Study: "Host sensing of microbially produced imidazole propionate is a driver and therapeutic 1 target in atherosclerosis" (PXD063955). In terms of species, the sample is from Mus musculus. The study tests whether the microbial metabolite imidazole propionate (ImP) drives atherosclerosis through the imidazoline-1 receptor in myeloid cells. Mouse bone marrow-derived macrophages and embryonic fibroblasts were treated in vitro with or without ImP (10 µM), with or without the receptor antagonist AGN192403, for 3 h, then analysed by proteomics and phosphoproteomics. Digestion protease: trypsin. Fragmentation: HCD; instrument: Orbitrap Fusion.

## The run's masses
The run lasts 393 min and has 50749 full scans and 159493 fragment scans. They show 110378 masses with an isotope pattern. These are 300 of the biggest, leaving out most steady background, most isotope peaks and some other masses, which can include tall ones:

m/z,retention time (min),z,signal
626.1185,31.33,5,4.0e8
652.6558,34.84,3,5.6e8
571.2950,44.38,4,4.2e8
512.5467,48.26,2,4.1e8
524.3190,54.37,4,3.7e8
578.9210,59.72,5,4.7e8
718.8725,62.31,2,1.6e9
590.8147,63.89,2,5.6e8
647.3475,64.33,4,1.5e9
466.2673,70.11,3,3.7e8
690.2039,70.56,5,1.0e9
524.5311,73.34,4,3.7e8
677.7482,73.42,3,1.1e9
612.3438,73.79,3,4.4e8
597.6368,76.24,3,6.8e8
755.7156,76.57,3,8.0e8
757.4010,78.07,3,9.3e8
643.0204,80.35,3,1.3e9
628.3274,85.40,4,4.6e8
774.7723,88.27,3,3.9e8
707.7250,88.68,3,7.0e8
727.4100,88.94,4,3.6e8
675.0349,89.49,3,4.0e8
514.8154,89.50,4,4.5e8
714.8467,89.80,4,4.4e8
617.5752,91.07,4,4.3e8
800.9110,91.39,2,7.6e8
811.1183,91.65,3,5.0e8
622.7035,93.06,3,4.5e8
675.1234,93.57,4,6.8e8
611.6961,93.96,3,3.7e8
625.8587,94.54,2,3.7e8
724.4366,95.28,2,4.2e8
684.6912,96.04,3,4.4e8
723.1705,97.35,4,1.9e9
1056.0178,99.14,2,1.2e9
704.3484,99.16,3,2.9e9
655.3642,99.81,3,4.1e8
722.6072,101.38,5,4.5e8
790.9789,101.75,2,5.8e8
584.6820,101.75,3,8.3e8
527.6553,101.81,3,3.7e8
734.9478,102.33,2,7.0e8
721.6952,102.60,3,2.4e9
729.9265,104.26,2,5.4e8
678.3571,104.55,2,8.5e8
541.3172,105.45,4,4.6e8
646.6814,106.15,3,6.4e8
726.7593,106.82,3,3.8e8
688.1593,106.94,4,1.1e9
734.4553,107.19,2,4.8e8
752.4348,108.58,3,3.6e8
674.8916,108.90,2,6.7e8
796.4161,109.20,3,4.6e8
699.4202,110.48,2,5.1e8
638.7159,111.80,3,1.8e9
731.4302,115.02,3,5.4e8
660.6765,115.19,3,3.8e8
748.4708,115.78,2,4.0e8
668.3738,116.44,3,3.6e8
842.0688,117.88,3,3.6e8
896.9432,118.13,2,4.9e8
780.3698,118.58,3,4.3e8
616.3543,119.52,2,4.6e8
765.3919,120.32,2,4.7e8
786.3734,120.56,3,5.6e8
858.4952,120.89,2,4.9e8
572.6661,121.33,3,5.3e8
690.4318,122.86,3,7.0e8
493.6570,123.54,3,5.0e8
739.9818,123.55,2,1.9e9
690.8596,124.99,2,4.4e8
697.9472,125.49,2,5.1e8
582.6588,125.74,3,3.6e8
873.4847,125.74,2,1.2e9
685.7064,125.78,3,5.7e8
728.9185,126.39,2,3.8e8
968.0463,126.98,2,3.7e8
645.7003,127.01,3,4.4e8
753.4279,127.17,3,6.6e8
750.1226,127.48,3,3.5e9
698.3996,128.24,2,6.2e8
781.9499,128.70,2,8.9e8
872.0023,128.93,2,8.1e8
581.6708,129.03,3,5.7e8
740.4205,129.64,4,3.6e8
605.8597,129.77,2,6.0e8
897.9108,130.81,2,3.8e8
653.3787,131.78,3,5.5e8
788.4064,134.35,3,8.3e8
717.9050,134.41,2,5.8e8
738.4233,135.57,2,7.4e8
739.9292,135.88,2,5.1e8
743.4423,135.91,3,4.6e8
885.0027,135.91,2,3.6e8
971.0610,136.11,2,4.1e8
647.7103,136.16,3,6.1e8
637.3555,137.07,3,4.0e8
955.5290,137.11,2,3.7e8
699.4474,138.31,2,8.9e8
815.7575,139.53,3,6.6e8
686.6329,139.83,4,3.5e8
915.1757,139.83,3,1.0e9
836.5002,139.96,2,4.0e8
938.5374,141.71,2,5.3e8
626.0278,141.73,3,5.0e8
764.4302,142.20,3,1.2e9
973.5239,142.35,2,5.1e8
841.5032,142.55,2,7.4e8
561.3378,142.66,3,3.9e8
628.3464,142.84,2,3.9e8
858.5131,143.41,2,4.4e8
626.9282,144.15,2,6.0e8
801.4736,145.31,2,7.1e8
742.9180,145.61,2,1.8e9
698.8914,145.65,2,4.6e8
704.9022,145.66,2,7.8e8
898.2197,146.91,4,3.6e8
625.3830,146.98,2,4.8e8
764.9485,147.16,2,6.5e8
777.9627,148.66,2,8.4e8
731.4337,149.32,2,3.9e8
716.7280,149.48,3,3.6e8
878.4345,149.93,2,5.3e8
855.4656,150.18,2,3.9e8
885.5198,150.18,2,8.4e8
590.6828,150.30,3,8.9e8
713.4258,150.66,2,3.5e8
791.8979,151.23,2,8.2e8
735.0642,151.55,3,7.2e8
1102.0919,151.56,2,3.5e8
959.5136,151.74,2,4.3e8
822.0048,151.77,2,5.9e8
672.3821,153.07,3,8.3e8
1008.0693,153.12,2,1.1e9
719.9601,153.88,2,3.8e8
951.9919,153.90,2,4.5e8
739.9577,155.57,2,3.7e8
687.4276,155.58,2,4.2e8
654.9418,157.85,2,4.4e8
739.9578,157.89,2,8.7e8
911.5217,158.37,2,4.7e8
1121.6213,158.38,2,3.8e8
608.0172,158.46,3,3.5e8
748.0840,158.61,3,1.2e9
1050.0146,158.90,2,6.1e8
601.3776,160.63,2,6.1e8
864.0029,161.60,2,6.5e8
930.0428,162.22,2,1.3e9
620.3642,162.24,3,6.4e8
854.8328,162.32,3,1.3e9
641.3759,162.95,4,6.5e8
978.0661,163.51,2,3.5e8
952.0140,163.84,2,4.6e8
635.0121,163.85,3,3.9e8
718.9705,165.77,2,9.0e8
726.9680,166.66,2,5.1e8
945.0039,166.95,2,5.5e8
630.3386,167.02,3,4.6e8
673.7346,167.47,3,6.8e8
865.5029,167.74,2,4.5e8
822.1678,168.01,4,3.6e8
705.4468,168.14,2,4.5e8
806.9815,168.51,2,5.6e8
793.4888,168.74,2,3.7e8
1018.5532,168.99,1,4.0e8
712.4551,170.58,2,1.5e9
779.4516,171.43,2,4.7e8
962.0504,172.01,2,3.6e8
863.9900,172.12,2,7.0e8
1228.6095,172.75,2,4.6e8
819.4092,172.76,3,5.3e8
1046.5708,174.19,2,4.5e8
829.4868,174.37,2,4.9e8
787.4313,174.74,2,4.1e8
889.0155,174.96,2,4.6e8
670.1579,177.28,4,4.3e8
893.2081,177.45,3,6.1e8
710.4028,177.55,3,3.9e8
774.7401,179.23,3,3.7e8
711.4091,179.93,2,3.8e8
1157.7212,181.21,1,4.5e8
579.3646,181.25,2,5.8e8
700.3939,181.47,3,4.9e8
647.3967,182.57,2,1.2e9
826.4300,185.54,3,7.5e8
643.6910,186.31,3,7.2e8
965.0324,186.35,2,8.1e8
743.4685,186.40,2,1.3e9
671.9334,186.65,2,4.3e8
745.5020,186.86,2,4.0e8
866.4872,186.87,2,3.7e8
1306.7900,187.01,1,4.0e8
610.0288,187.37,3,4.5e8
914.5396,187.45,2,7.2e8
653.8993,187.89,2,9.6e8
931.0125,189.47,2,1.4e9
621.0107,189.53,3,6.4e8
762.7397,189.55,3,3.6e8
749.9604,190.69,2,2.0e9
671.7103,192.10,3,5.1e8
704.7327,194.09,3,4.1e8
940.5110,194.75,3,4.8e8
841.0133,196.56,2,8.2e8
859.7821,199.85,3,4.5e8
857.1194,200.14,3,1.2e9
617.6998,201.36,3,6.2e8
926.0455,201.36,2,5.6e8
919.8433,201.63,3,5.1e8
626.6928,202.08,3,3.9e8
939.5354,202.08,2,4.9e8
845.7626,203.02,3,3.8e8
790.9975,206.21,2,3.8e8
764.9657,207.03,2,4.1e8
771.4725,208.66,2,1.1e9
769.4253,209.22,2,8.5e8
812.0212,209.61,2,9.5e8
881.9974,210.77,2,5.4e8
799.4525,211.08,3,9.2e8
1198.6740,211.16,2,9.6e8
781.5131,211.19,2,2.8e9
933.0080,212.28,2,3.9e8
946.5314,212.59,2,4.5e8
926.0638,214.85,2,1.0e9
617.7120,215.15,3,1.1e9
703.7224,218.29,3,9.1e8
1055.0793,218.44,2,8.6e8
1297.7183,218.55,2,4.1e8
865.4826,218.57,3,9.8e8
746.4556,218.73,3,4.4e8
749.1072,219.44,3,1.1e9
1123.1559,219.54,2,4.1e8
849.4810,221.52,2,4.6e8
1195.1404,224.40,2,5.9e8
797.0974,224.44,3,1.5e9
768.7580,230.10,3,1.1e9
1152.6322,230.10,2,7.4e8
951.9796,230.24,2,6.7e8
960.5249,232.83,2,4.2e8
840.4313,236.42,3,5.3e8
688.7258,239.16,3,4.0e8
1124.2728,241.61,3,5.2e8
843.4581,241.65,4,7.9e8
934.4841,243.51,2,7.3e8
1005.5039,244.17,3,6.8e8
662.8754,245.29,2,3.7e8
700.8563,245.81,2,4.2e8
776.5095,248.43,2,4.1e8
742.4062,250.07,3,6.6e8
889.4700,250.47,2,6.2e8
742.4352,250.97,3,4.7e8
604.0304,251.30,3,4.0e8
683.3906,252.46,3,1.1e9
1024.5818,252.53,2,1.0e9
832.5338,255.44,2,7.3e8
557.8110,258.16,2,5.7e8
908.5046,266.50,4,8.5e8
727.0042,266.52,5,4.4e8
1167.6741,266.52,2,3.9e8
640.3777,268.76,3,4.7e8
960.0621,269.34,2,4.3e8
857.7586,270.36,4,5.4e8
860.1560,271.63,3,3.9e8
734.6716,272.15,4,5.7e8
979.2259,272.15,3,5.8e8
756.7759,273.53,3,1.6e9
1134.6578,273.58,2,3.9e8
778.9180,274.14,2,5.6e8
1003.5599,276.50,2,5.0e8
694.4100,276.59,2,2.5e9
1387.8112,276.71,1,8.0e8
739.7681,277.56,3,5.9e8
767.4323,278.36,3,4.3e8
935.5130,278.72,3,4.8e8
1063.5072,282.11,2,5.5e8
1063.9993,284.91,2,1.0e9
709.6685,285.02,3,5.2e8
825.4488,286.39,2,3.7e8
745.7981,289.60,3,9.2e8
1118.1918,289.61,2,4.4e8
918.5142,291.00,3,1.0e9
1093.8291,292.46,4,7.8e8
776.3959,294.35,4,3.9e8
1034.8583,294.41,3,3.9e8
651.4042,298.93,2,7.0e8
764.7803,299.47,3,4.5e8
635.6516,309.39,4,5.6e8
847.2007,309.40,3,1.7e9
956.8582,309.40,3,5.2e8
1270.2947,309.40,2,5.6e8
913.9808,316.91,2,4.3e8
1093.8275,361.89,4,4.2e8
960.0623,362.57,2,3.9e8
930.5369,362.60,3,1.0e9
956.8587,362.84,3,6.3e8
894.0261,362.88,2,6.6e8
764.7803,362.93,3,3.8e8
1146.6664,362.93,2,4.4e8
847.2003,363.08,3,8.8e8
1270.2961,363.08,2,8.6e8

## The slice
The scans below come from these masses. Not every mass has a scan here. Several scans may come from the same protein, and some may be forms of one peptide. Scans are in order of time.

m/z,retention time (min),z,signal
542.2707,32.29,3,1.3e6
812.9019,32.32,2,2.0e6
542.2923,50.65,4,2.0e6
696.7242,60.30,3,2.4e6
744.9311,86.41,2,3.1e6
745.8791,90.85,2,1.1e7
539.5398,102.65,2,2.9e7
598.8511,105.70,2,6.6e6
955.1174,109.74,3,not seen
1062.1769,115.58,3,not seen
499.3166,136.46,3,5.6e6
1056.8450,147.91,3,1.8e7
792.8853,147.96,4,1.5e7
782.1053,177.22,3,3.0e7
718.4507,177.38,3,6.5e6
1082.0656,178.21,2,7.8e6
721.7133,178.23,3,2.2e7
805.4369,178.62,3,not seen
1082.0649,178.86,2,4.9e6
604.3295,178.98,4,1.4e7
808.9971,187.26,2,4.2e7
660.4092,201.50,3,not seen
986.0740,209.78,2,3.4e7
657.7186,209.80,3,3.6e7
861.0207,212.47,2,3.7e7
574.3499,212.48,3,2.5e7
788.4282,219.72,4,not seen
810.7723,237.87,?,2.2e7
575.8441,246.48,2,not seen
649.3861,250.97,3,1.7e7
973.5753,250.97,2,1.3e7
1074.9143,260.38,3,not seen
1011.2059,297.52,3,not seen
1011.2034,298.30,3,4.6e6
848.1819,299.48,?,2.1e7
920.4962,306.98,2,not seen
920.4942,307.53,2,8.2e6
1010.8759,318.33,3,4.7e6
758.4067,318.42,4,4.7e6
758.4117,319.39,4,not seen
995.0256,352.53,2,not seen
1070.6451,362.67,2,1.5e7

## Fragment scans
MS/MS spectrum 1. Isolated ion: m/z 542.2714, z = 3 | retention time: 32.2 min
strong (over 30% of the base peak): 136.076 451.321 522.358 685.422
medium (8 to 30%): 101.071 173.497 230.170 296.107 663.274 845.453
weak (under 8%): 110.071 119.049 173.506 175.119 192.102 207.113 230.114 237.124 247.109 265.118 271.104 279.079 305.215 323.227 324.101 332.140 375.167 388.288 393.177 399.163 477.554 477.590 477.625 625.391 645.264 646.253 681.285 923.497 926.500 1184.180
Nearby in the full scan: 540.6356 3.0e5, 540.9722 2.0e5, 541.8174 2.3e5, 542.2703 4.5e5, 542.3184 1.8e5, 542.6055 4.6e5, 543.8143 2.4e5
Fragment annotation:
imm(Q): 101.071
imm(Y): 136.076
int. TQ: 230.114
a2: 237.124
b2-H2O: 247.109
b2: 265.118
int. C[Carbamidomethyl]Y-CO: 296.107
whole tag: 305.215
int. C[Carbamidomethyl]Y: 324.101
b3-H2O: 375.167
b3: 393.177
y1: 451.321
y2: 522.358
b6-H2O: 663.274
b6: 681.285
y3: 685.422
y4: 845.453
Assignment: YTQSNSVC[Carbamidomethyl]YAK[TMTpro] (secure, 99%)
Protein: Bifunctional purine biosynthesis protein ATIC (Atic, Q9CWJ9)

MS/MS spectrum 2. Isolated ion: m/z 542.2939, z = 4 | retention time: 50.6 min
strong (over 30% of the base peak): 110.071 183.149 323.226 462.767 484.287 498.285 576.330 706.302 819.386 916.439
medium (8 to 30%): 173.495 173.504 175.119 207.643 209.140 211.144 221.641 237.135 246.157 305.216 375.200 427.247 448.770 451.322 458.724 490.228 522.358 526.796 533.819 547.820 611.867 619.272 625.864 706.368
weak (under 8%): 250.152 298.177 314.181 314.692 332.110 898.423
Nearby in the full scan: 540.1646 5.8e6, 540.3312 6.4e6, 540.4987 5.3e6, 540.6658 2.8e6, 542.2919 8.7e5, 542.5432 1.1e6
Fragment annotation:
imm(H): 110.071
y1: 175.119
int. PL-CO: 183.149
int. PL: 211.144
b1^2: 221.641
y2: 246.157
int. PLS: 298.177
whole tag: 305.216
b3^2: 314.692
int. SED: 332.110
y3: 375.200
b6^2: 427.247
y8^2: 458.724
b7^2: 462.767
y4: 490.228
b8^2: 498.285
b9^2: 547.820
b10^2: 576.330
y5: 619.272
b11^2: 625.864
y6: 706.302
y7: 819.386
y8-H2O: 898.423
y8: 916.439
Assignment: [TMTpro]-HVSPAGAAVGVPLSEDEAR (secure, 99%)
Protein: Bifunctional purine biosynthesis protein ATIC (Atic, Q9CWJ9)

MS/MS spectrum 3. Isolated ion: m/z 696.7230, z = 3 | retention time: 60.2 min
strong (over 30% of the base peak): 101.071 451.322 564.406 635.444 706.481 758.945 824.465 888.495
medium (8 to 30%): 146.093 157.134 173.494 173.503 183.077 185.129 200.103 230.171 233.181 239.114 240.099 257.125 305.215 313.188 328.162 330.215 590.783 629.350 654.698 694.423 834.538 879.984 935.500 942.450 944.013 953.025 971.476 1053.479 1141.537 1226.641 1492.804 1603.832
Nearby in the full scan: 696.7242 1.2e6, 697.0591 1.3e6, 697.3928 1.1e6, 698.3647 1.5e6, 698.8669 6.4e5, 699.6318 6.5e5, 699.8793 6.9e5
Fragment annotation:
imm(Q): 101.071
a2: 157.134
b2: 185.129
int. AQ: 200.103
int. QQ: 257.125
whole tag: 305.215
b3: 313.188
int. AQQ: 328.162
y1: 451.322
y2: 564.406
y3: 635.444
y10^2: 694.423
y4: 706.481
y11^2: 758.945
y12^2: 824.465
y5: 834.538
y13-NH3^2: 879.984
y13^2: 888.495
y14-NH3^2: 944.013
b8: 971.476
Assignment: LAQQMENRPSVQAALK[TMTpro] (secure, 99%)
Protein: Chromatin target of PRMT1 protein (Chtop, Q9CY57)

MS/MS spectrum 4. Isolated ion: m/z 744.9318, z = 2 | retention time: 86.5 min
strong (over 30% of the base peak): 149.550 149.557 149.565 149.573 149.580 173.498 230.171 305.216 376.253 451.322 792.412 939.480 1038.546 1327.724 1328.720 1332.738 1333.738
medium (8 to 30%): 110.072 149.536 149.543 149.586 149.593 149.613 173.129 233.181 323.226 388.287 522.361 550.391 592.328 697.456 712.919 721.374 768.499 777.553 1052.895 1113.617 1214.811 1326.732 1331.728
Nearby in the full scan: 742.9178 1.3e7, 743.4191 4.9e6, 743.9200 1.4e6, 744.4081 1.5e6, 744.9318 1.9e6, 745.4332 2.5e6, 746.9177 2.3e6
Fragment annotation:
whole tag: 305.216
b1: 376.253
y1: 451.322
y2: 550.391
b3: 592.328
y3: 697.456
b4: 721.374
y4: 768.499
b5: 792.412
b6: 939.480
b7: 1038.546
y7: 1113.617
Assignment: [TMTpro]-ASEEAFVK[TMTpro] (secure, 99%)
Protein: Clathrin light chain B (Cltb, Q6IRU5)

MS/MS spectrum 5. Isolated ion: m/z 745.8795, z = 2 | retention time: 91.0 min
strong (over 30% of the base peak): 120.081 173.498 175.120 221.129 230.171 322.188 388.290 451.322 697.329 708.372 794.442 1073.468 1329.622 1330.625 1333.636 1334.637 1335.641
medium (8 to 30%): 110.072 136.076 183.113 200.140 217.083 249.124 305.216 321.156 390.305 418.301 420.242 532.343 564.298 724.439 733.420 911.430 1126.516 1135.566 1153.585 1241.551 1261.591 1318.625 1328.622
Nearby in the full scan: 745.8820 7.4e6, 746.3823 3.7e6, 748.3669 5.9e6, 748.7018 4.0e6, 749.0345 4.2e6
Fragment annotation:
imm(F): 120.081
imm(Y): 136.076
y1: 175.120
whole tag: 305.216
y2-NH3: 321.156
a1: 390.305
b1: 418.301
b2: 532.343
y6: 697.329
b4: 794.442
y9: 1073.468
b8-H2O: 1135.566
b8: 1153.585
Assignment: [TMTpro]-INFDSNSAYR (secure, 99%)
Protein: Succinate--CoA ligase [ADP-forming] subunit beta, mitochondrial (Sucla2, Q9Z2I9)

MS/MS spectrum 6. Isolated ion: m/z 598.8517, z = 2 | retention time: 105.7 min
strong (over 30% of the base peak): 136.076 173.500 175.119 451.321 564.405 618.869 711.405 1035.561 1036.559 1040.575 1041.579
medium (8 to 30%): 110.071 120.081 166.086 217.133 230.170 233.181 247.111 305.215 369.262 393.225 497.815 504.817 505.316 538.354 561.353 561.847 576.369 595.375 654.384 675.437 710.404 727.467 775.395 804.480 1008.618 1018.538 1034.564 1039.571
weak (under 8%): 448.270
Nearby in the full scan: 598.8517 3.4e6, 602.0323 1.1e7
Fragment annotation:
imm(F): 120.081
y1: 175.119
whole tag: 305.215
y3: 393.225
b3: 576.369
b4: 675.437
b5: 804.480
Assignment: [TMTpro]-TGLVEFAR (probable, 90%)
Protein: Bifunctional purine biosynthesis protein ATIC (Atic, Q9CWJ9)

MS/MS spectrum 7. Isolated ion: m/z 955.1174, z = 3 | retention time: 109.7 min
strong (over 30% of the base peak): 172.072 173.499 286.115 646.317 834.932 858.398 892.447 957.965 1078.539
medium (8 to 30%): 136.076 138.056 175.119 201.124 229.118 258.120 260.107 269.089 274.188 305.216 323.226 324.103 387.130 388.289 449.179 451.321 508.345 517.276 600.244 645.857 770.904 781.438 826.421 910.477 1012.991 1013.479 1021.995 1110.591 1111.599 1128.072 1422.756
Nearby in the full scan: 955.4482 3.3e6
Fragment annotation:
imm(Y): 136.076
b2: 172.072
y1: 175.119
int. EV-CO: 201.124
int. EV: 229.118
a3: 258.120
int. C[Carbamidomethyl]V: 260.107
b3-NH3: 269.089
y2: 274.188
b3: 286.115
whole tag: 305.216
int. YC[Carbamidomethyl]: 324.103
b4: 449.179
y4: 517.276
y8^2: 645.857
y5: 646.317
y10^2: 770.904
y11-NH3^2: 826.421
y11^2: 834.932
y7: 858.398
y12^2: 892.447
y13^2: 957.965
y14-H2O^2: 1012.991
y14-NH3^2: 1013.479
y14^2: 1021.995
y15^2: 1078.539
y16^2: 1128.072
Assignment: NGNYC[Carbamidomethyl]VLQMDQSYK[TMTpro]PDENEVR (secure, 99%)
Protein: Bifunctional purine biosynthesis protein ATIC (Atic, Q9CWJ9)

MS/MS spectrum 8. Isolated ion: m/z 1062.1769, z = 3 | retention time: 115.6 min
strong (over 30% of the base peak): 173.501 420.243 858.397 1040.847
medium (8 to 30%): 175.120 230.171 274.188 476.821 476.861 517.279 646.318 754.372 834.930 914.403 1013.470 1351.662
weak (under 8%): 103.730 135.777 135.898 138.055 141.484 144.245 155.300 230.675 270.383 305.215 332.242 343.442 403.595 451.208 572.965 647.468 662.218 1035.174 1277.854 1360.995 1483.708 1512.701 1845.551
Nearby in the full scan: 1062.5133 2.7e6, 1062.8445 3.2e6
Compared with scan 7, the neutral mass is about 321.18 Da heavier. Shared peaks include that scan's y1, y2, y4, y5, y7 and y11^2.
Fragment annotation:
y1: 175.120
y2: 274.188
whole tag: 305.215
b1: 420.243
y4: 517.279
y5: 646.318
b4: 754.372
y11^2: 834.930
y7: 858.397
b5: 914.403
b6: 1013.470
prec-CH4SO^3: 1040.847
Assignment: [TMTpro]-N[Deamidated]GNYC[Carbamidomethyl]VLQM[Oxidation]DQSYK[TMTpro]PDENEVR (secure, 98%)
Protein: Bifunctional purine biosynthesis protein ATIC (Atic, Q9CWJ9)

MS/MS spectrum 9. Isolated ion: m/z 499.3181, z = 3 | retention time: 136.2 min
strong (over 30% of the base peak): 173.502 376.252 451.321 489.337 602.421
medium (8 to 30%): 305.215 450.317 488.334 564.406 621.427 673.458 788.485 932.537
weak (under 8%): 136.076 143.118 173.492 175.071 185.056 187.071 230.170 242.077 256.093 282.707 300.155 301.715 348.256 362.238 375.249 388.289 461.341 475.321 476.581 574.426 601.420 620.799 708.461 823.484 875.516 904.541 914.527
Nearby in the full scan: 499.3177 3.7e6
Fragment annotation:
int. AD: 187.071
y2^2: 282.707
int. IAD: 300.155
whole tag: 305.215
a1: 348.256
b1: 376.252
y1: 451.321
a2: 461.341
b2: 489.337
y2: 564.406
a3: 574.426
b3: 602.421
y3: 621.427
b4: 673.458
y4: 708.461
b5: 788.485
y5: 823.484
b6: 875.516
a7: 904.541
b7-H2O: 914.527
b7: 932.537
Assignment: [TMTpro]-ALIADSGLK[TMTpro] (secure, 99%)
Protein: Succinate--CoA ligase [ADP-forming] subunit beta, mitochondrial (Sucla2, Q9Z2I9)

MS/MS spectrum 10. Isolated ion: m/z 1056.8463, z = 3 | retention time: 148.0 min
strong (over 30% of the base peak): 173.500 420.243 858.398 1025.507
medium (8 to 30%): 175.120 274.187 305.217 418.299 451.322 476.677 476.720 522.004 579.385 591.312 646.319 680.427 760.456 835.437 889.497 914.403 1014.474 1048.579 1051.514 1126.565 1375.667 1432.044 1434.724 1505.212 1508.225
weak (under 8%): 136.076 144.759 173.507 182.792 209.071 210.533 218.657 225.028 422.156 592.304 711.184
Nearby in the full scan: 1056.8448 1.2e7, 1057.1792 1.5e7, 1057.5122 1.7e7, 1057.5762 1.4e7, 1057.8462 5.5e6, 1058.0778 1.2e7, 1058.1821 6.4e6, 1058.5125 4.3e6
Compared with scan 8, the neutral mass is about 15.99 Da lighter. The peaks in common include that scan's b1, b5, y1, y2, y5 and y7.
Fragment annotation:
imm(Y): 136.076
y1: 175.120
y2: 274.187
whole tag: 305.217
b1: 420.243
b3: 591.312
y5: 646.319
y7: 858.398
b5: 914.403
b7: 1126.565
Assignment: [TMTpro]-N[Deamidated]GNYC[Carbamidomethyl]VLQMDQSYK[TMTpro]PDENEVR (probable, 90%)
Protein: Bifunctional purine biosynthesis protein ATIC (Atic, Q9CWJ9)

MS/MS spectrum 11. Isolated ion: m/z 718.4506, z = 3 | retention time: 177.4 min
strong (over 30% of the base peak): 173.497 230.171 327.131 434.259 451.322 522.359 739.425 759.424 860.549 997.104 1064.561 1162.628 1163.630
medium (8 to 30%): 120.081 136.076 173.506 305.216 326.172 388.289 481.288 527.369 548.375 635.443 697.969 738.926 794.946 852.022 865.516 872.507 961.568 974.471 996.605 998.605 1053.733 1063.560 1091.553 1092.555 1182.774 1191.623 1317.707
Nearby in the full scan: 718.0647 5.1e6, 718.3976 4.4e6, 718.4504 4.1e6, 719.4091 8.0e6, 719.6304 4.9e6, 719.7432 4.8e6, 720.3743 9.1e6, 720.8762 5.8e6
Fragment annotation:
whole tag: 305.216
int. PID: 326.172
b1: 434.259
y1: 451.322
y4^2: 527.369
y7^2: 697.969
b4: 759.424
b10^2: 852.022
y10^2: 860.549
b5: 872.507
y4: 1053.733
y5: 1182.774
Assignment: [TMTpro]-EPIDIVEGIK[TMTpro]K[TMTpro] (secure, 99%)
Protein: Succinate--CoA ligase [ADP-forming] subunit beta, mitochondrial (Sucla2, Q9Z2I9)

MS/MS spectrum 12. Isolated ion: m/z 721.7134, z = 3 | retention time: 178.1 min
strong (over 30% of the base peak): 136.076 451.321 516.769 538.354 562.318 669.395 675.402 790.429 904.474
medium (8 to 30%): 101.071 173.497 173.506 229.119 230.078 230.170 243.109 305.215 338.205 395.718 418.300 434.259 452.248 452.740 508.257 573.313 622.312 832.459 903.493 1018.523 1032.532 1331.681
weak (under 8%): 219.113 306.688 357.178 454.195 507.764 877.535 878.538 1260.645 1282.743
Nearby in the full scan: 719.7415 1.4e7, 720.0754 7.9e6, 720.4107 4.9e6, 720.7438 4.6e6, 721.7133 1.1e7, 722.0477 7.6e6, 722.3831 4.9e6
Fragment annotation:
imm(Q): 101.071
imm(Y): 136.076
int. LD: 229.119
int. DN: 230.078
int. NQ: 243.109
whole tag: 305.215
int. QLD: 357.178
b1: 434.259
y1: 451.321
y5^2: 452.248
y2: 538.354
b2: 562.318
y3: 669.395
b3: 675.402
b4: 790.429
y4: 832.459
y5: 903.493
b5: 904.474
y6: 1018.523
b6: 1032.532
b8: 1260.645
b9: 1331.681
Assignment: [TMTpro]-EQLDNQLDAYMSK[TMTpro] (secure, 99%)
Protein: Chromatin target of PRMT1 protein (Chtop, Q9CY57)

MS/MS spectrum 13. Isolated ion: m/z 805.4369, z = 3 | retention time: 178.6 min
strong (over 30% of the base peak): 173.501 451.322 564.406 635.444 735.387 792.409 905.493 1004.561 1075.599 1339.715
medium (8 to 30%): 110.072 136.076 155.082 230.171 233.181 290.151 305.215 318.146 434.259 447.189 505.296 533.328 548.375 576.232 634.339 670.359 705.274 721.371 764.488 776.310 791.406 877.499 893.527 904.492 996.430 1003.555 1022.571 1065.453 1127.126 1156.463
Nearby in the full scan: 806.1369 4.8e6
Fragment annotation:
imm(Y): 136.076
int. PG: 155.082
whole tag: 305.215
int. PGY: 318.146
b1: 434.259
int. PGYE: 447.189
y1: 451.322
b2: 533.328
y2: 564.406
int. PGYEE: 576.232
y3: 635.444
y9^2: 670.359
int. PGYEEE: 705.274
b4: 735.387
y4: 764.488
b5: 792.409
a6: 877.499
y5: 893.527
b6: 905.493
b7: 1004.561
y6: 1022.571
b8: 1075.599
y9: 1339.715
Assignment: [TMTpro]-EVSDGIVAPGYEEEALK[TMTpro] (secure, 99%)
Protein: Bifunctional purine biosynthesis protein ATIC (Atic, Q9CWJ9)

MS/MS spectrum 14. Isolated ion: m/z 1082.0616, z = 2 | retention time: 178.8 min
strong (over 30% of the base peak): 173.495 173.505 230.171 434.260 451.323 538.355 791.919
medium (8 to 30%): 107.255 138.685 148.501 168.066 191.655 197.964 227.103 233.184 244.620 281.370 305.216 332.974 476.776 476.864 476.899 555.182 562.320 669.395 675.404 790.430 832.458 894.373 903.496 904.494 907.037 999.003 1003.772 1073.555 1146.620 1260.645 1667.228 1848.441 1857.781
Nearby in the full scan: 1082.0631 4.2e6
The same neutral mass as scan 12, at another charge. The peaks in common include that scan's b3, b4, b8, y1, y2, y3, y4 and y5.
Fragment annotation:
whole tag: 305.216
b1: 434.260
y1: 451.323
y2: 538.355
b2: 562.320
y3: 669.395
b3: 675.404
b4: 790.430
y4: 832.458
y5: 903.496
prec-NH3^2: 1073.555
b8: 1260.645
Assignment: [TMTpro]-EQLDNQLDAYMSK[TMTpro] (secure, 99%)
Protein: Chromatin target of PRMT1 protein (Chtop, Q9CY57)

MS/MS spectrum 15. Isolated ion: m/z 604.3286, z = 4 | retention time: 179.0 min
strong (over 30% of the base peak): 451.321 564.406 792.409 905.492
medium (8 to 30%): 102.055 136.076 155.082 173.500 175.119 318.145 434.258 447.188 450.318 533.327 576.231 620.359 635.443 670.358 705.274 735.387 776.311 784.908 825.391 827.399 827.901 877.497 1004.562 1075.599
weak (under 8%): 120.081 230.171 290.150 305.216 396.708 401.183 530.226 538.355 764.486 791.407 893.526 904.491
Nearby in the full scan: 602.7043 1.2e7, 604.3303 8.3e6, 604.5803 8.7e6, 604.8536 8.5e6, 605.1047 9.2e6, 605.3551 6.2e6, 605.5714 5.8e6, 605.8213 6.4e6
Same neutral mass as scan 13, at another charge and at about the same time. The peaks in common include that scan's b7, b8, y1, y2, y3, y4, y5 and y9^2.
Fragment annotation:
imm(E): 102.055
imm(Y): 136.076
int. PG: 155.082
whole tag: 305.216
int. PGY: 318.145
b1: 434.258
int. PGYE: 447.188
y1: 451.321
b2: 533.327
y2: 564.406
int. PGYEE: 576.231
b3: 620.359
y3: 635.443
y9^2: 670.358
int. PGYEEE: 705.274
b4: 735.387
y4: 764.486
b5: 792.409
a6: 877.497
y5: 893.526
b6: 905.492
b7: 1004.562
b8: 1075.599
Assignment: [TMTpro]-EVSDGIVAPGYEEEALK[TMTpro] (secure, 99%)
Protein: Bifunctional purine biosynthesis protein ATIC (Atic, Q9CWJ9)

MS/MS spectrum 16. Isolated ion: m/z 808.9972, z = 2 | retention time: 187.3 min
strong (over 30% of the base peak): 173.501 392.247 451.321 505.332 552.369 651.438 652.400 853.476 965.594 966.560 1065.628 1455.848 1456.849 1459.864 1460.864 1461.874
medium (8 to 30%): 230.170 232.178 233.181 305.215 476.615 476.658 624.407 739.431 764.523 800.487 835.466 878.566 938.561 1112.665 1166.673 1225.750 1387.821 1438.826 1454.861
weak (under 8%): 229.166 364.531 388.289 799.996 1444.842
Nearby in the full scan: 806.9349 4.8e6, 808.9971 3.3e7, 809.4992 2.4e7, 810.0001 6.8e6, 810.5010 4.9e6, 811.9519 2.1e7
Fragment annotation:
whole tag: 305.215
b1: 392.247
y1: 451.321
b2: 505.332
y2: 552.369
a3: 624.407
y3: 651.438
b3: 652.400
b4: 739.431
y4: 764.523
prec-H2O^2: 799.996
prec-NH3^2: 800.487
b5-H2O: 835.466
b5: 853.476
y5: 878.566
a6: 938.561
y6: 965.594
b6: 966.560
b7: 1065.628
y7: 1112.665
b8: 1166.673
y8: 1225.750
Assignment: [TMTpro]-SLFSNIVTK[TMTpro] (secure, 99%)
Protein: Bifunctional purine biosynthesis protein ATIC (Atic, Q9CWJ9)

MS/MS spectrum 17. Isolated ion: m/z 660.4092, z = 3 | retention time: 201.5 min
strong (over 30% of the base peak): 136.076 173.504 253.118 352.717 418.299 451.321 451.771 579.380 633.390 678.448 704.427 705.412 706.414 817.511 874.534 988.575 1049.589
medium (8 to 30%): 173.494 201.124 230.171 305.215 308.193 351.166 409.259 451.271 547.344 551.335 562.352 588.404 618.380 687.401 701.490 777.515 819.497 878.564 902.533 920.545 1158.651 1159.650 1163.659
Fragment annotation:
int. TV: 201.124
whole tag: 305.215
b1: 418.299
y1: 451.321
y2-NH3: 562.352
y2: 579.380
b3: 633.390
y3: 678.448
b4-NH3: 687.401
b4: 704.427
y4: 777.515
b5: 817.511
b6: 874.534
y5: 878.564
b7: 988.575
Assignment: [TMTpro]-LSQALGNITVVQK[TMTpro] (secure, 99%)
Protein: ATP-dependent (S)-NAD(P)H-hydrate dehydratase (Naxd, Q9CZ42)

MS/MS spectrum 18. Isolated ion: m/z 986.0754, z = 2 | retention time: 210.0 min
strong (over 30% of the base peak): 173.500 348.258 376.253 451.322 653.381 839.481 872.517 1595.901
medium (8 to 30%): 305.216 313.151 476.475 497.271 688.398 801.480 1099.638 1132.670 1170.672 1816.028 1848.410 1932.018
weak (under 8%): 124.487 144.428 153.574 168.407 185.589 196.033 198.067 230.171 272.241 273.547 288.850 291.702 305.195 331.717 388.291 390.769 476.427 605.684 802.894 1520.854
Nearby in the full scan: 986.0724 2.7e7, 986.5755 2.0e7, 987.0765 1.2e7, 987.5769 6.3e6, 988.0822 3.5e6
Fragment annotation:
whole tag: 305.216
int. PSQ: 313.151
a1: 348.258
b1: 376.253
y1: 451.322
int. PSQLA: 497.271
y3: 653.381
b4: 688.398
b5: 801.480
y5: 839.481
b6: 872.517
y7: 1099.638
b8: 1132.670
y8: 1170.672
y12: 1595.901
Assignment: [TMTpro]-APSQLALFSVSDK[TMTpro] (secure, 99%)
Protein: Bifunctional purine biosynthesis protein ATIC (Atic, Q9CWJ9)

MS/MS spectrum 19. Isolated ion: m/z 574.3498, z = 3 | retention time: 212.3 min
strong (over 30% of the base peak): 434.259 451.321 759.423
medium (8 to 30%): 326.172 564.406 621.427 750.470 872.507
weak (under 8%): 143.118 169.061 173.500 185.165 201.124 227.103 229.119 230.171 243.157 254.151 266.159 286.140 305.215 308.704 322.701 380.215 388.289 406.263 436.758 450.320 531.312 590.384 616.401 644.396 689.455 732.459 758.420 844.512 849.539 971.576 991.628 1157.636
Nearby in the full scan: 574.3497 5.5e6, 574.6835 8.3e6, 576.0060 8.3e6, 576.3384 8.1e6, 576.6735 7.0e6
Compared with scan 11, the neutral mass is about 432.30 Da lighter. The peaks in common include scan 11's b1, b4, b5 and y1. Shifted by that mass: scan 11's y4 to 621.427 (y3 here), y5 to 750.470 (y4 here).
Fragment annotation:
int. ID-CO: 201.124
int. ID: 229.119
int. VEG: 286.140
whole tag: 305.215
int. PID: 326.172
a1: 406.263
b1: 434.259
y1: 451.321
b2: 531.312
y2: 564.406
a3: 616.401
y3: 621.427
b3: 644.396
y4-H2O: 732.459
y4: 750.470
b4: 759.423
a5: 844.512
y5: 849.539
b5: 872.507
b6: 971.576
b8: 1157.636
Assignment: [TMTpro]-EPIDIVEGIK[TMTpro] (secure, 99%)
Protein: Succinate--CoA ligase [ADP-forming] subunit beta, mitochondrial (Sucla2, Q9Z2I9)

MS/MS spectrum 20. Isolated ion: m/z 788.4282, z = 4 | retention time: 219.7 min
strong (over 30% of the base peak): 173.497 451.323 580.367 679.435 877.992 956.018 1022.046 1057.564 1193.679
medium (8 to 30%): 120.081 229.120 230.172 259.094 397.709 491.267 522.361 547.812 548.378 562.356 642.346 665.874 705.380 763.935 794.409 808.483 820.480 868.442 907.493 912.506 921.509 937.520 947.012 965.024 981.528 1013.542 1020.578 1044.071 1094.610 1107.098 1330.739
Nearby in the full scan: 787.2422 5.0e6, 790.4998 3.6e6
Fragment annotation:
int. LD: 229.120
int. EE: 259.094
y1: 451.323
y2-H2O: 562.356
y2: 580.367
b3: 642.346
b9^2: 665.874
y3: 679.435
b11^2: 763.935
y4: 808.483
b12^2: 820.480
b5: 868.442
b13^2: 877.992
b14-H2O^2: 912.506
b14^2: 921.509
y5: 937.520
b15-H2O^2: 956.018
b15^2: 965.024
b6: 981.528
b16-NH3^2: 1013.542
b16^2: 1022.046
b17^2: 1057.564
b7: 1094.610
b18^2: 1107.098
b8: 1193.679
b9: 1330.739
Assignment: [TMTpro]-SYSPELIVHPVLDSSNAVEEVEK[TMTpro] with an M+1 precursor (secure, 99%)
Protein: ATP-dependent (S)-NAD(P)H-hydrate dehydratase (Naxd, Q9CZ42)

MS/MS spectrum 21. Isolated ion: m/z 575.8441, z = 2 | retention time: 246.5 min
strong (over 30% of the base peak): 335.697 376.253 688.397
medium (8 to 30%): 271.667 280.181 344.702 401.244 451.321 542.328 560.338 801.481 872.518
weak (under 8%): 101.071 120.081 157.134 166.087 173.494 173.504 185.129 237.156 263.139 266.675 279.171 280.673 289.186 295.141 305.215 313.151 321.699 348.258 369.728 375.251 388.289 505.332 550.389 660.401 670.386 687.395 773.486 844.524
Compared with scan 18, the neutral mass is about 820.46 Da lighter. Shared peaks include that scan's b1, b4, b5 and b6. Moved by the same mass: scan 18's y7 to 279.171 (y2 here).
Fragment annotation:
imm(Q): 101.071
imm(F): 120.081
int. LA-CO: 157.134
y1: 166.087
int. LA: 185.129
y2: 279.171
int. PSQ-H2O: 295.141
whole tag: 305.215
int. PSQ: 313.151
a1: 348.258
b1: 376.253
b3-H2O: 542.328
b3: 560.338
a4: 660.401
b4-H2O: 670.386
b4: 688.397
a5: 773.486
b5: 801.481
a6: 844.524
b6: 872.518
Assignment: [TMTpro]-APSQLALF (secure, 99%)
Protein: Bifunctional purine biosynthesis protein ATIC (Atic, Q9CWJ9)

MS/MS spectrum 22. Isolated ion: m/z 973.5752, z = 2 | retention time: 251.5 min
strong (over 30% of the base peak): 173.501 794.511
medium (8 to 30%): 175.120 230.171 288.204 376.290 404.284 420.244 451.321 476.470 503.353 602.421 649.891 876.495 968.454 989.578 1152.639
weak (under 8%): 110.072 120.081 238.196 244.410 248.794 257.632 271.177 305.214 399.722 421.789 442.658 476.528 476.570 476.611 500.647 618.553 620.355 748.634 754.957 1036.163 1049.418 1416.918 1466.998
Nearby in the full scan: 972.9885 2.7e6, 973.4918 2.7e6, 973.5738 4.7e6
Fragment annotation:
imm(F): 120.081
whole tag: 305.214
a1: 376.290
b1: 404.284
y1: 451.321
b2: 503.353
b3: 602.421
y4: 794.511
b5: 876.495
b6: 989.578
b7: 1152.639
Assignment: [TMTpro]-VVVC[Carbamidomethyl]NLYPFVK[TMTpro] (secure, 99%)
Protein: Bifunctional purine biosynthesis protein ATIC (Atic, Q9CWJ9)

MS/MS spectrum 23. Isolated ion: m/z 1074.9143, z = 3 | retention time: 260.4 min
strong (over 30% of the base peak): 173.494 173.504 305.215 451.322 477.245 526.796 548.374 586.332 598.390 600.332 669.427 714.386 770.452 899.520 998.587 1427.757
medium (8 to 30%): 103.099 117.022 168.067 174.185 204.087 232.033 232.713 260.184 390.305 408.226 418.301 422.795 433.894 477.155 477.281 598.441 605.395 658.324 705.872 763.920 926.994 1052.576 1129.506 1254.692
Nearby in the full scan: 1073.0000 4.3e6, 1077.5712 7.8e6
Fragment annotation:
whole tag: 305.215
a1: 390.305
b1: 418.301
y1: 451.322
b8^2: 526.796
y2: 598.390
b9^2: 600.332
int. PANFLD: 658.324
y3: 669.427
b11-NH3^2: 705.872
b11^2: 714.386
b12^2: 763.920
b5: 770.452
y5: 899.520
y6: 998.587
b8: 1052.576
b11: 1427.757
Assignment: [TMTpro]-LHGGTPANFLDVGGGATVQQVTEAFK[TMTpro] (probable, 90%)
Protein: Succinate--CoA ligase [ADP-forming] subunit beta, mitochondrial (Sucla2, Q9Z2I9)

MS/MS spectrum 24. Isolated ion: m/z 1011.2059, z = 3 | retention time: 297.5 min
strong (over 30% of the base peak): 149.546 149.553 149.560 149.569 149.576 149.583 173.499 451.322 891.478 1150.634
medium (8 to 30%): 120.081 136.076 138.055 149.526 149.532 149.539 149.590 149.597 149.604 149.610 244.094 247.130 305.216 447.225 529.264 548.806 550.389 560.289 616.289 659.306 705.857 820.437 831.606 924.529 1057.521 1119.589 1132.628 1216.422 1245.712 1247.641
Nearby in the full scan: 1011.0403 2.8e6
Fragment annotation:
imm(Y): 136.076
int. GEG: 244.094
whole tag: 305.216
y1: 451.322
y2: 550.389
b5: 820.437
b6: 891.478
b8: 1119.589
y8-H2O: 1132.628
y8: 1150.634
y9-H2O: 1245.712
b9: 1247.641
Assignment: [TMTpro]-AEISN[Deamidated]AIDQYVTGTIGEGEDLVK[TMTpro] (probable, 85%)
Protein: Bifunctional purine biosynthesis protein ATIC (Atic, Q9CWJ9)

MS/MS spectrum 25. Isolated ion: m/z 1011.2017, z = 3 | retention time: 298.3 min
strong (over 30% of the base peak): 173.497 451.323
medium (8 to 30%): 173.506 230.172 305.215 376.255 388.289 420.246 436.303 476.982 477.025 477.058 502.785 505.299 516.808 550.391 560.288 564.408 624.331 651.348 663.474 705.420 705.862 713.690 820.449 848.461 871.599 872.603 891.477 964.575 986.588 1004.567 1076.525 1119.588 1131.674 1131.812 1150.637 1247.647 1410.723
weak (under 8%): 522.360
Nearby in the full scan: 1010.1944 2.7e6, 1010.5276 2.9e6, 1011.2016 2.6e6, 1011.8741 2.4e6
Same precursor as scan 24. Shared peaks include that scan's b5, b6, b8, b9, y1, y2 and y8.
Fragment annotation:
whole tag: 305.215
b1: 376.255
y1: 451.323
b2: 505.299
y2: 550.391
y3: 663.474
b4: 705.420
b5: 820.449
b6: 891.477
y6: 964.575
b7: 1004.567
b8: 1119.588
y8: 1150.637
b9: 1247.647
b10: 1410.723
Assignment: [TMTpro]-AEISN[Deamidated]AIDQYVTGTIGEGEDLVK[TMTpro] (secure, 99%)
Protein: Bifunctional purine biosynthesis protein ATIC (Atic, Q9CWJ9)

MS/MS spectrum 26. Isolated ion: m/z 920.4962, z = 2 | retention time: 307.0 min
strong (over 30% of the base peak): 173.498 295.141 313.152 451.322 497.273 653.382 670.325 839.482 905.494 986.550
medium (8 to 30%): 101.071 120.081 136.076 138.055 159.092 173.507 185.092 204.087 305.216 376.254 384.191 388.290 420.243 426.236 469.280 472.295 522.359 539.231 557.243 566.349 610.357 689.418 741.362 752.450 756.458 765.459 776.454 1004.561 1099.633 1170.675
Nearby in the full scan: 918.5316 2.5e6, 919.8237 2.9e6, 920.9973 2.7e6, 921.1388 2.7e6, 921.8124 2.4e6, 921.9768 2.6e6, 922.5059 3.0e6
Compared with scan 18, this peptide measures about 131.16 Da lighter. Shared peaks include that scan's y1, y3, y5, y7 and y8. Shifted by that mass: that scan's b4 to 557.243 (b5 here), b5 to 670.325 (b6 here), b6 to 741.362 (b7 here).
Fragment annotation:
imm(Q): 101.071
imm(F): 120.081
int. PS: 185.092
int. PSQ-H2O: 295.141
whole tag: 305.216
int. PSQ: 313.152
int. APSQ: 384.191
int. PSQL: 426.236
y1: 451.322
int. PSQLA: 497.273
b5-H2O: 539.231
b5: 557.243
y2: 566.349
int. PSQLAL: 610.357
y3: 653.382
b6: 670.325
b7: 741.362
y4: 752.450
y5: 839.482
y6: 986.550
y7: 1099.633
y8: 1170.675
Assignment: [Acetyl]-MAPSQLALFSVSDK[TMTpro] (secure, 99%)
Protein: Bifunctional purine biosynthesis protein ATIC (Atic, Q9CWJ9)

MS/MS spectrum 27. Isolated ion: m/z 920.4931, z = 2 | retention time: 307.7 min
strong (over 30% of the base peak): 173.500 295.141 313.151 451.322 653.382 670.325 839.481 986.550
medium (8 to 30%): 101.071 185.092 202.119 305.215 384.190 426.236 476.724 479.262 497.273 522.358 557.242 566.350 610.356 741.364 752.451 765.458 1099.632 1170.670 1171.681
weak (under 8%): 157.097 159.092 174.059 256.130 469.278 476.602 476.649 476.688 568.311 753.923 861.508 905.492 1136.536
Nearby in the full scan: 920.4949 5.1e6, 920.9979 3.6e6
Same precursor as scan 26. The peaks in common include that scan's y1, y2, y3, y4, y5, y6, y7 and y8.
Fragment annotation:
imm(Q): 101.071
int. PS-CO: 157.097
b1: 174.059
int. PS: 185.092
int. APS: 256.130
int. PSQ-H2O: 295.141
whole tag: 305.215
int. PSQ: 313.151
int. APSQ: 384.190
int. PSQL: 426.236
y1: 451.322
int. PSQLA: 497.273
b5: 557.242
y2: 566.350
int. PSQLAL: 610.356
y3: 653.382
b6: 670.325
b7: 741.364
y4: 752.451
y5: 839.481
y6: 986.550
y7: 1099.632
y8: 1170.670
y8 isotope: 1171.681
Assignment: [Acetyl]-MAPSQLALFSVSDK[TMTpro] (secure, 99%)
Protein: Bifunctional purine biosynthesis protein ATIC (Atic, Q9CWJ9)

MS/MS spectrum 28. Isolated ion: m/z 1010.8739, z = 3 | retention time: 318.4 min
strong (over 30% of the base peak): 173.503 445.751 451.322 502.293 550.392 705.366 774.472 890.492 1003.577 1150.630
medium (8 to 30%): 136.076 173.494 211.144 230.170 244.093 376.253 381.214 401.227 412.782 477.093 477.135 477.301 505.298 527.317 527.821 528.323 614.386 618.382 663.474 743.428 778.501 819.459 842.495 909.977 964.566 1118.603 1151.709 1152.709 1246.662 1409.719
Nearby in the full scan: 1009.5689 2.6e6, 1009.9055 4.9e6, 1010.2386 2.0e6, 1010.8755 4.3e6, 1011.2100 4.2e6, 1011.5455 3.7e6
Against scan 25, the neutral mass is about 0.98 Da lighter. Shared peaks include scan 25's b1, b2, y1, y2, y3, y6 and y8. Moved by the same mass: scan 25's b5 to 819.459, b6 to 890.492, b7 to 1003.577, b8 to 1118.603, b9 to 1246.662.
Fragment annotation:
imm(Y): 136.076
int. DQ: 244.093
b1: 376.253
y1: 451.322
a2: 477.301
b2: 505.298
y2: 550.392
b3: 618.382
y3: 663.474
y4: 778.501
b5: 819.459
b6: 890.492
y6: 964.566
b7: 1003.577
b8: 1118.603
y8: 1150.630
b9: 1246.662
b10: 1409.719
Assignment: [TMTpro]-AEISNAIDQYVTGTIGEGEDLVK[TMTpro] (secure, 99%)
Protein: Bifunctional purine biosynthesis protein ATIC (Atic, Q9CWJ9)
Further peaks fit a co-eluting peptide: [TMTpro]-ATPLSPTVTLSMSADVPLVVEYK[TMTpro] [z=3] - y2 614.386, y3 743.428, b5 774.472, y4 842.495, y7 1151.709

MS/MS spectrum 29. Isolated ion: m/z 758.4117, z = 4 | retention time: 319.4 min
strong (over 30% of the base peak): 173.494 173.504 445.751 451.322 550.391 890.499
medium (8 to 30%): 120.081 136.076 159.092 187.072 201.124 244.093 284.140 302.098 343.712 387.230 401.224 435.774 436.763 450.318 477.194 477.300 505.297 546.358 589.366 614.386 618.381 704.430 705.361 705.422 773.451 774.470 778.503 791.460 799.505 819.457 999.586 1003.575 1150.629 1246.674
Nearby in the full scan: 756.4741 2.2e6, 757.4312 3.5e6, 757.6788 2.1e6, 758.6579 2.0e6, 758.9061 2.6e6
The same neutral mass as scan 28, in a different charge state. Recurring here: that scan's b5, b6, b7, b9, y1, y2, y4 and y8.
Fragment annotation:
imm(Y): 136.076
int. GEG: 244.093
int. GED: 302.098
y1: 451.322
a2: 477.300
b2: 505.297
y2: 550.391
b3: 618.381
y4: 778.503
a5: 791.460
b5: 819.457
b6: 890.499
b7: 1003.575
y8: 1150.629
b9: 1246.674
Assignment: [TMTpro]-AEISNAIDQYVTGTIGEGEDLVK[TMTpro] (secure, 99%)
Protein: Bifunctional purine biosynthesis protein ATIC (Atic, Q9CWJ9)

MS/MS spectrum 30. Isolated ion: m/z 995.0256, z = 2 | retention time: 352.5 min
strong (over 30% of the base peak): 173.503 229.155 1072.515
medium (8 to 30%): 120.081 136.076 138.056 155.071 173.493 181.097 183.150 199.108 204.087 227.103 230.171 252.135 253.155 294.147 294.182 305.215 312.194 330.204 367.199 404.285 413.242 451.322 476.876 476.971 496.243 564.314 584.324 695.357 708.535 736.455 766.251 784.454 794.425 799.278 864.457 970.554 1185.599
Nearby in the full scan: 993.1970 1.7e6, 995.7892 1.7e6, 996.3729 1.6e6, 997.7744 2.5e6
Fragment annotation:
imm(Y): 136.076
y2: 229.155
whole tag: 305.215
y3-H2O: 312.194
y3: 330.204
b1: 404.285
int. PTLT: 413.242
b2: 564.314
b3: 695.357
b4: 794.425
b6: 1072.515
b7: 1185.599
Assignment: [TMTpro]-VC[Carbamidomethyl]MVYDLYPTLTPL (secure, 99%)
Protein: Bifunctional purine biosynthesis protein ATIC (Atic, Q9CWJ9)

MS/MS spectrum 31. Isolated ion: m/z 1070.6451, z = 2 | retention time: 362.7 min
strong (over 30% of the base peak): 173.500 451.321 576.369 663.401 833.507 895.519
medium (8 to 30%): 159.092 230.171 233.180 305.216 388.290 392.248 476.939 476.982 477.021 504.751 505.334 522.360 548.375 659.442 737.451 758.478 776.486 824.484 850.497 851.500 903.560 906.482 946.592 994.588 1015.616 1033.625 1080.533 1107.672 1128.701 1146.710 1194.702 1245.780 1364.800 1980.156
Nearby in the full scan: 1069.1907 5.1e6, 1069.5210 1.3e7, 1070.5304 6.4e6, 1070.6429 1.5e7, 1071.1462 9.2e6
Fragment annotation:
whole tag: 305.216
b1: 392.248
y1: 451.321
b2: 505.334
y2: 522.360
a3: 548.375
b3: 576.369
b4: 663.401
y5: 737.451
b5-H2O: 758.478
b5: 776.486
y6: 824.484
b6: 833.507
y7: 895.519
b7: 946.592
y8: 994.588
b8-H2O: 1015.616
b8: 1033.625
y9: 1107.672
b9-H2O: 1128.701
b9: 1146.710
y10: 1194.702
b10: 1245.780
y12: 1364.800
Assignment: [TMTpro]-SLASLGLSLVASGGTAK[TMTpro] (secure, 99%)
Protein: Bifunctional purine biosynthesis protein ATIC (Atic, Q9CWJ9)

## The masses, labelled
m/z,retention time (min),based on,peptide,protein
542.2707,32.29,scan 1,YTQSNSVC[Carbamidomethyl]YAK[TMTpro],Atic
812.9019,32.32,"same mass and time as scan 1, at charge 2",YTQSNSVC[Carbamidomethyl]YAK[TMTpro],Atic
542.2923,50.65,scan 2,[TMTpro]-HVSPAGAAVGVPLSEDEAR,Atic
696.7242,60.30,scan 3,LAQQMENRPSVQAALK[TMTpro],Chtop
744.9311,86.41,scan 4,[TMTpro]-ASEEAFVK[TMTpro],Cltb
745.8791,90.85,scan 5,[TMTpro]-INFDSNSAYR,Sucla2
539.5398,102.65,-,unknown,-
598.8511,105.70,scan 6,[TMTpro]-TGLVEFAR,Atic
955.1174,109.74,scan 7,NGNYC[Carbamidomethyl]VLQMDQSYK[TMTpro]PDENEVR,Atic
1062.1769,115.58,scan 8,[TMTpro]-N[Deamidated]GNYC[Carbamidomethyl]VLQM[Oxidation]DQSYK[TMTpro]PDENEVR,Atic
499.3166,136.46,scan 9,[TMTpro]-ALIADSGLK[TMTpro],Sucla2
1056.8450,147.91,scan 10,[TMTpro]-N[Deamidated]GNYC[Carbamidomethyl]VLQMDQSYK[TMTpro]PDENEVR,Atic
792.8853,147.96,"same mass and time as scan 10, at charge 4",[TMTpro]-N[Deamidated]GNYC[Carbamidomethyl]VLQMDQSYK[TMTpro]PDENEVR,Atic
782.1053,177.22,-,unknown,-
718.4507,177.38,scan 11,[TMTpro]-EPIDIVEGIK[TMTpro]K[TMTpro],Sucla2
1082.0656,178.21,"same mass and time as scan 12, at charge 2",[TMTpro]-EQLDNQLDAYMSK[TMTpro],Chtop
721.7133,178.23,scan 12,[TMTpro]-EQLDNQLDAYMSK[TMTpro],Chtop
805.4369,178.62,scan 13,[TMTpro]-EVSDGIVAPGYEEEALK[TMTpro],Atic
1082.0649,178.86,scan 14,[TMTpro]-EQLDNQLDAYMSK[TMTpro],Chtop
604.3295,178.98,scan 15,[TMTpro]-EVSDGIVAPGYEEEALK[TMTpro],Atic
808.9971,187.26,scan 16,[TMTpro]-SLFSNIVTK[TMTpro],Atic
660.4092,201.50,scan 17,[TMTpro]-LSQALGNITVVQK[TMTpro],Naxd
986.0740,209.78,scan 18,[TMTpro]-APSQLALFSVSDK[TMTpro],Atic
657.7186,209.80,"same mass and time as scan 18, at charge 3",[TMTpro]-APSQLALFSVSDK[TMTpro],Atic
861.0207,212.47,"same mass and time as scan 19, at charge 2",[TMTpro]-EPIDIVEGIK[TMTpro],Sucla2
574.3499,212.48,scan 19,[TMTpro]-EPIDIVEGIK[TMTpro],Sucla2
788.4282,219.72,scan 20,[TMTpro]-SYSPELIVHPVLDSSNAVEEVEK[TMTpro] with an M+1 precursor,Naxd
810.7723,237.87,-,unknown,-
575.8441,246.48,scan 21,[TMTpro]-APSQLALF,Atic
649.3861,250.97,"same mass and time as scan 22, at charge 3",[TMTpro]-VVVC[Carbamidomethyl]NLYPFVK[TMTpro],Atic
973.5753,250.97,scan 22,[TMTpro]-VVVC[Carbamidomethyl]NLYPFVK[TMTpro],Atic
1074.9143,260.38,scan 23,[TMTpro]-LHGGTPANFLDVGGGATVQQVTEAFK[TMTpro],Sucla2
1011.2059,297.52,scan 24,[TMTpro]-AEISN[Deamidated]AIDQYVTGTIGEGEDLVK[TMTpro],Atic
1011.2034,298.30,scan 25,[TMTpro]-AEISN[Deamidated]AIDQYVTGTIGEGEDLVK[TMTpro],Atic
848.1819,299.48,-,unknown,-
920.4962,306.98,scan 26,[Acetyl]-MAPSQLALFSVSDK[TMTpro],Atic
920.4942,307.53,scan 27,[Acetyl]-MAPSQLALFSVSDK[TMTpro],Atic
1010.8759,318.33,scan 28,[TMTpro]-AEISNAIDQYVTGTIGEGEDLVK[TMTpro],Atic
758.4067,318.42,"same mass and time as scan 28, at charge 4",[TMTpro]-AEISNAIDQYVTGTIGEGEDLVK[TMTpro],Atic
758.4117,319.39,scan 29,[TMTpro]-AEISNAIDQYVTGTIGEGEDLVK[TMTpro],Atic
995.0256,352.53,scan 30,[TMTpro]-VC[Carbamidomethyl]MVYDLYPTLTPL,Atic
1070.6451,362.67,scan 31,[TMTpro]-SLASLGLSLVASGGTAK[TMTpro],Atic

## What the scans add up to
- Scans 1, 2, 6, 7, 8, 10, 13, 15, 16, 18, 21, 22, 24, 25, 26, 27, 28, 29, 30 and 31: 13 peptides of Bifunctional purine biosynthesis protein ATIC (Atic, Q9CWJ9). These scans cover residues 1-39, 98-108, 267-299, 336-352, 359-379, 398-406, 427-437 and 485-507 of its 592 residues.
- Scans 3, 12 and 14: 2 peptides of Chromatin target of PRMT1 protein (Chtop, Q9CY57). These scans cover residues 55-70 and 215-227 of its 249 residues.
- Scans 5, 9, 11, 19 and 23: 5 peptides of Succinate--CoA ligase [ADP-forming] subunit beta, mitochondrial (Sucla2, Q9Z2I9). These scans cover residues 206-216, 275-284, 337-362 and 418-426 of its 463 residues.
- Scans 17 and 20: 2 peptides of ATP-dependent (S)-NAD(P)H-hydrate dehydratase (Naxd, Q9CZ42). These scans cover residues 114-136 and 230-242 of its 343 residues.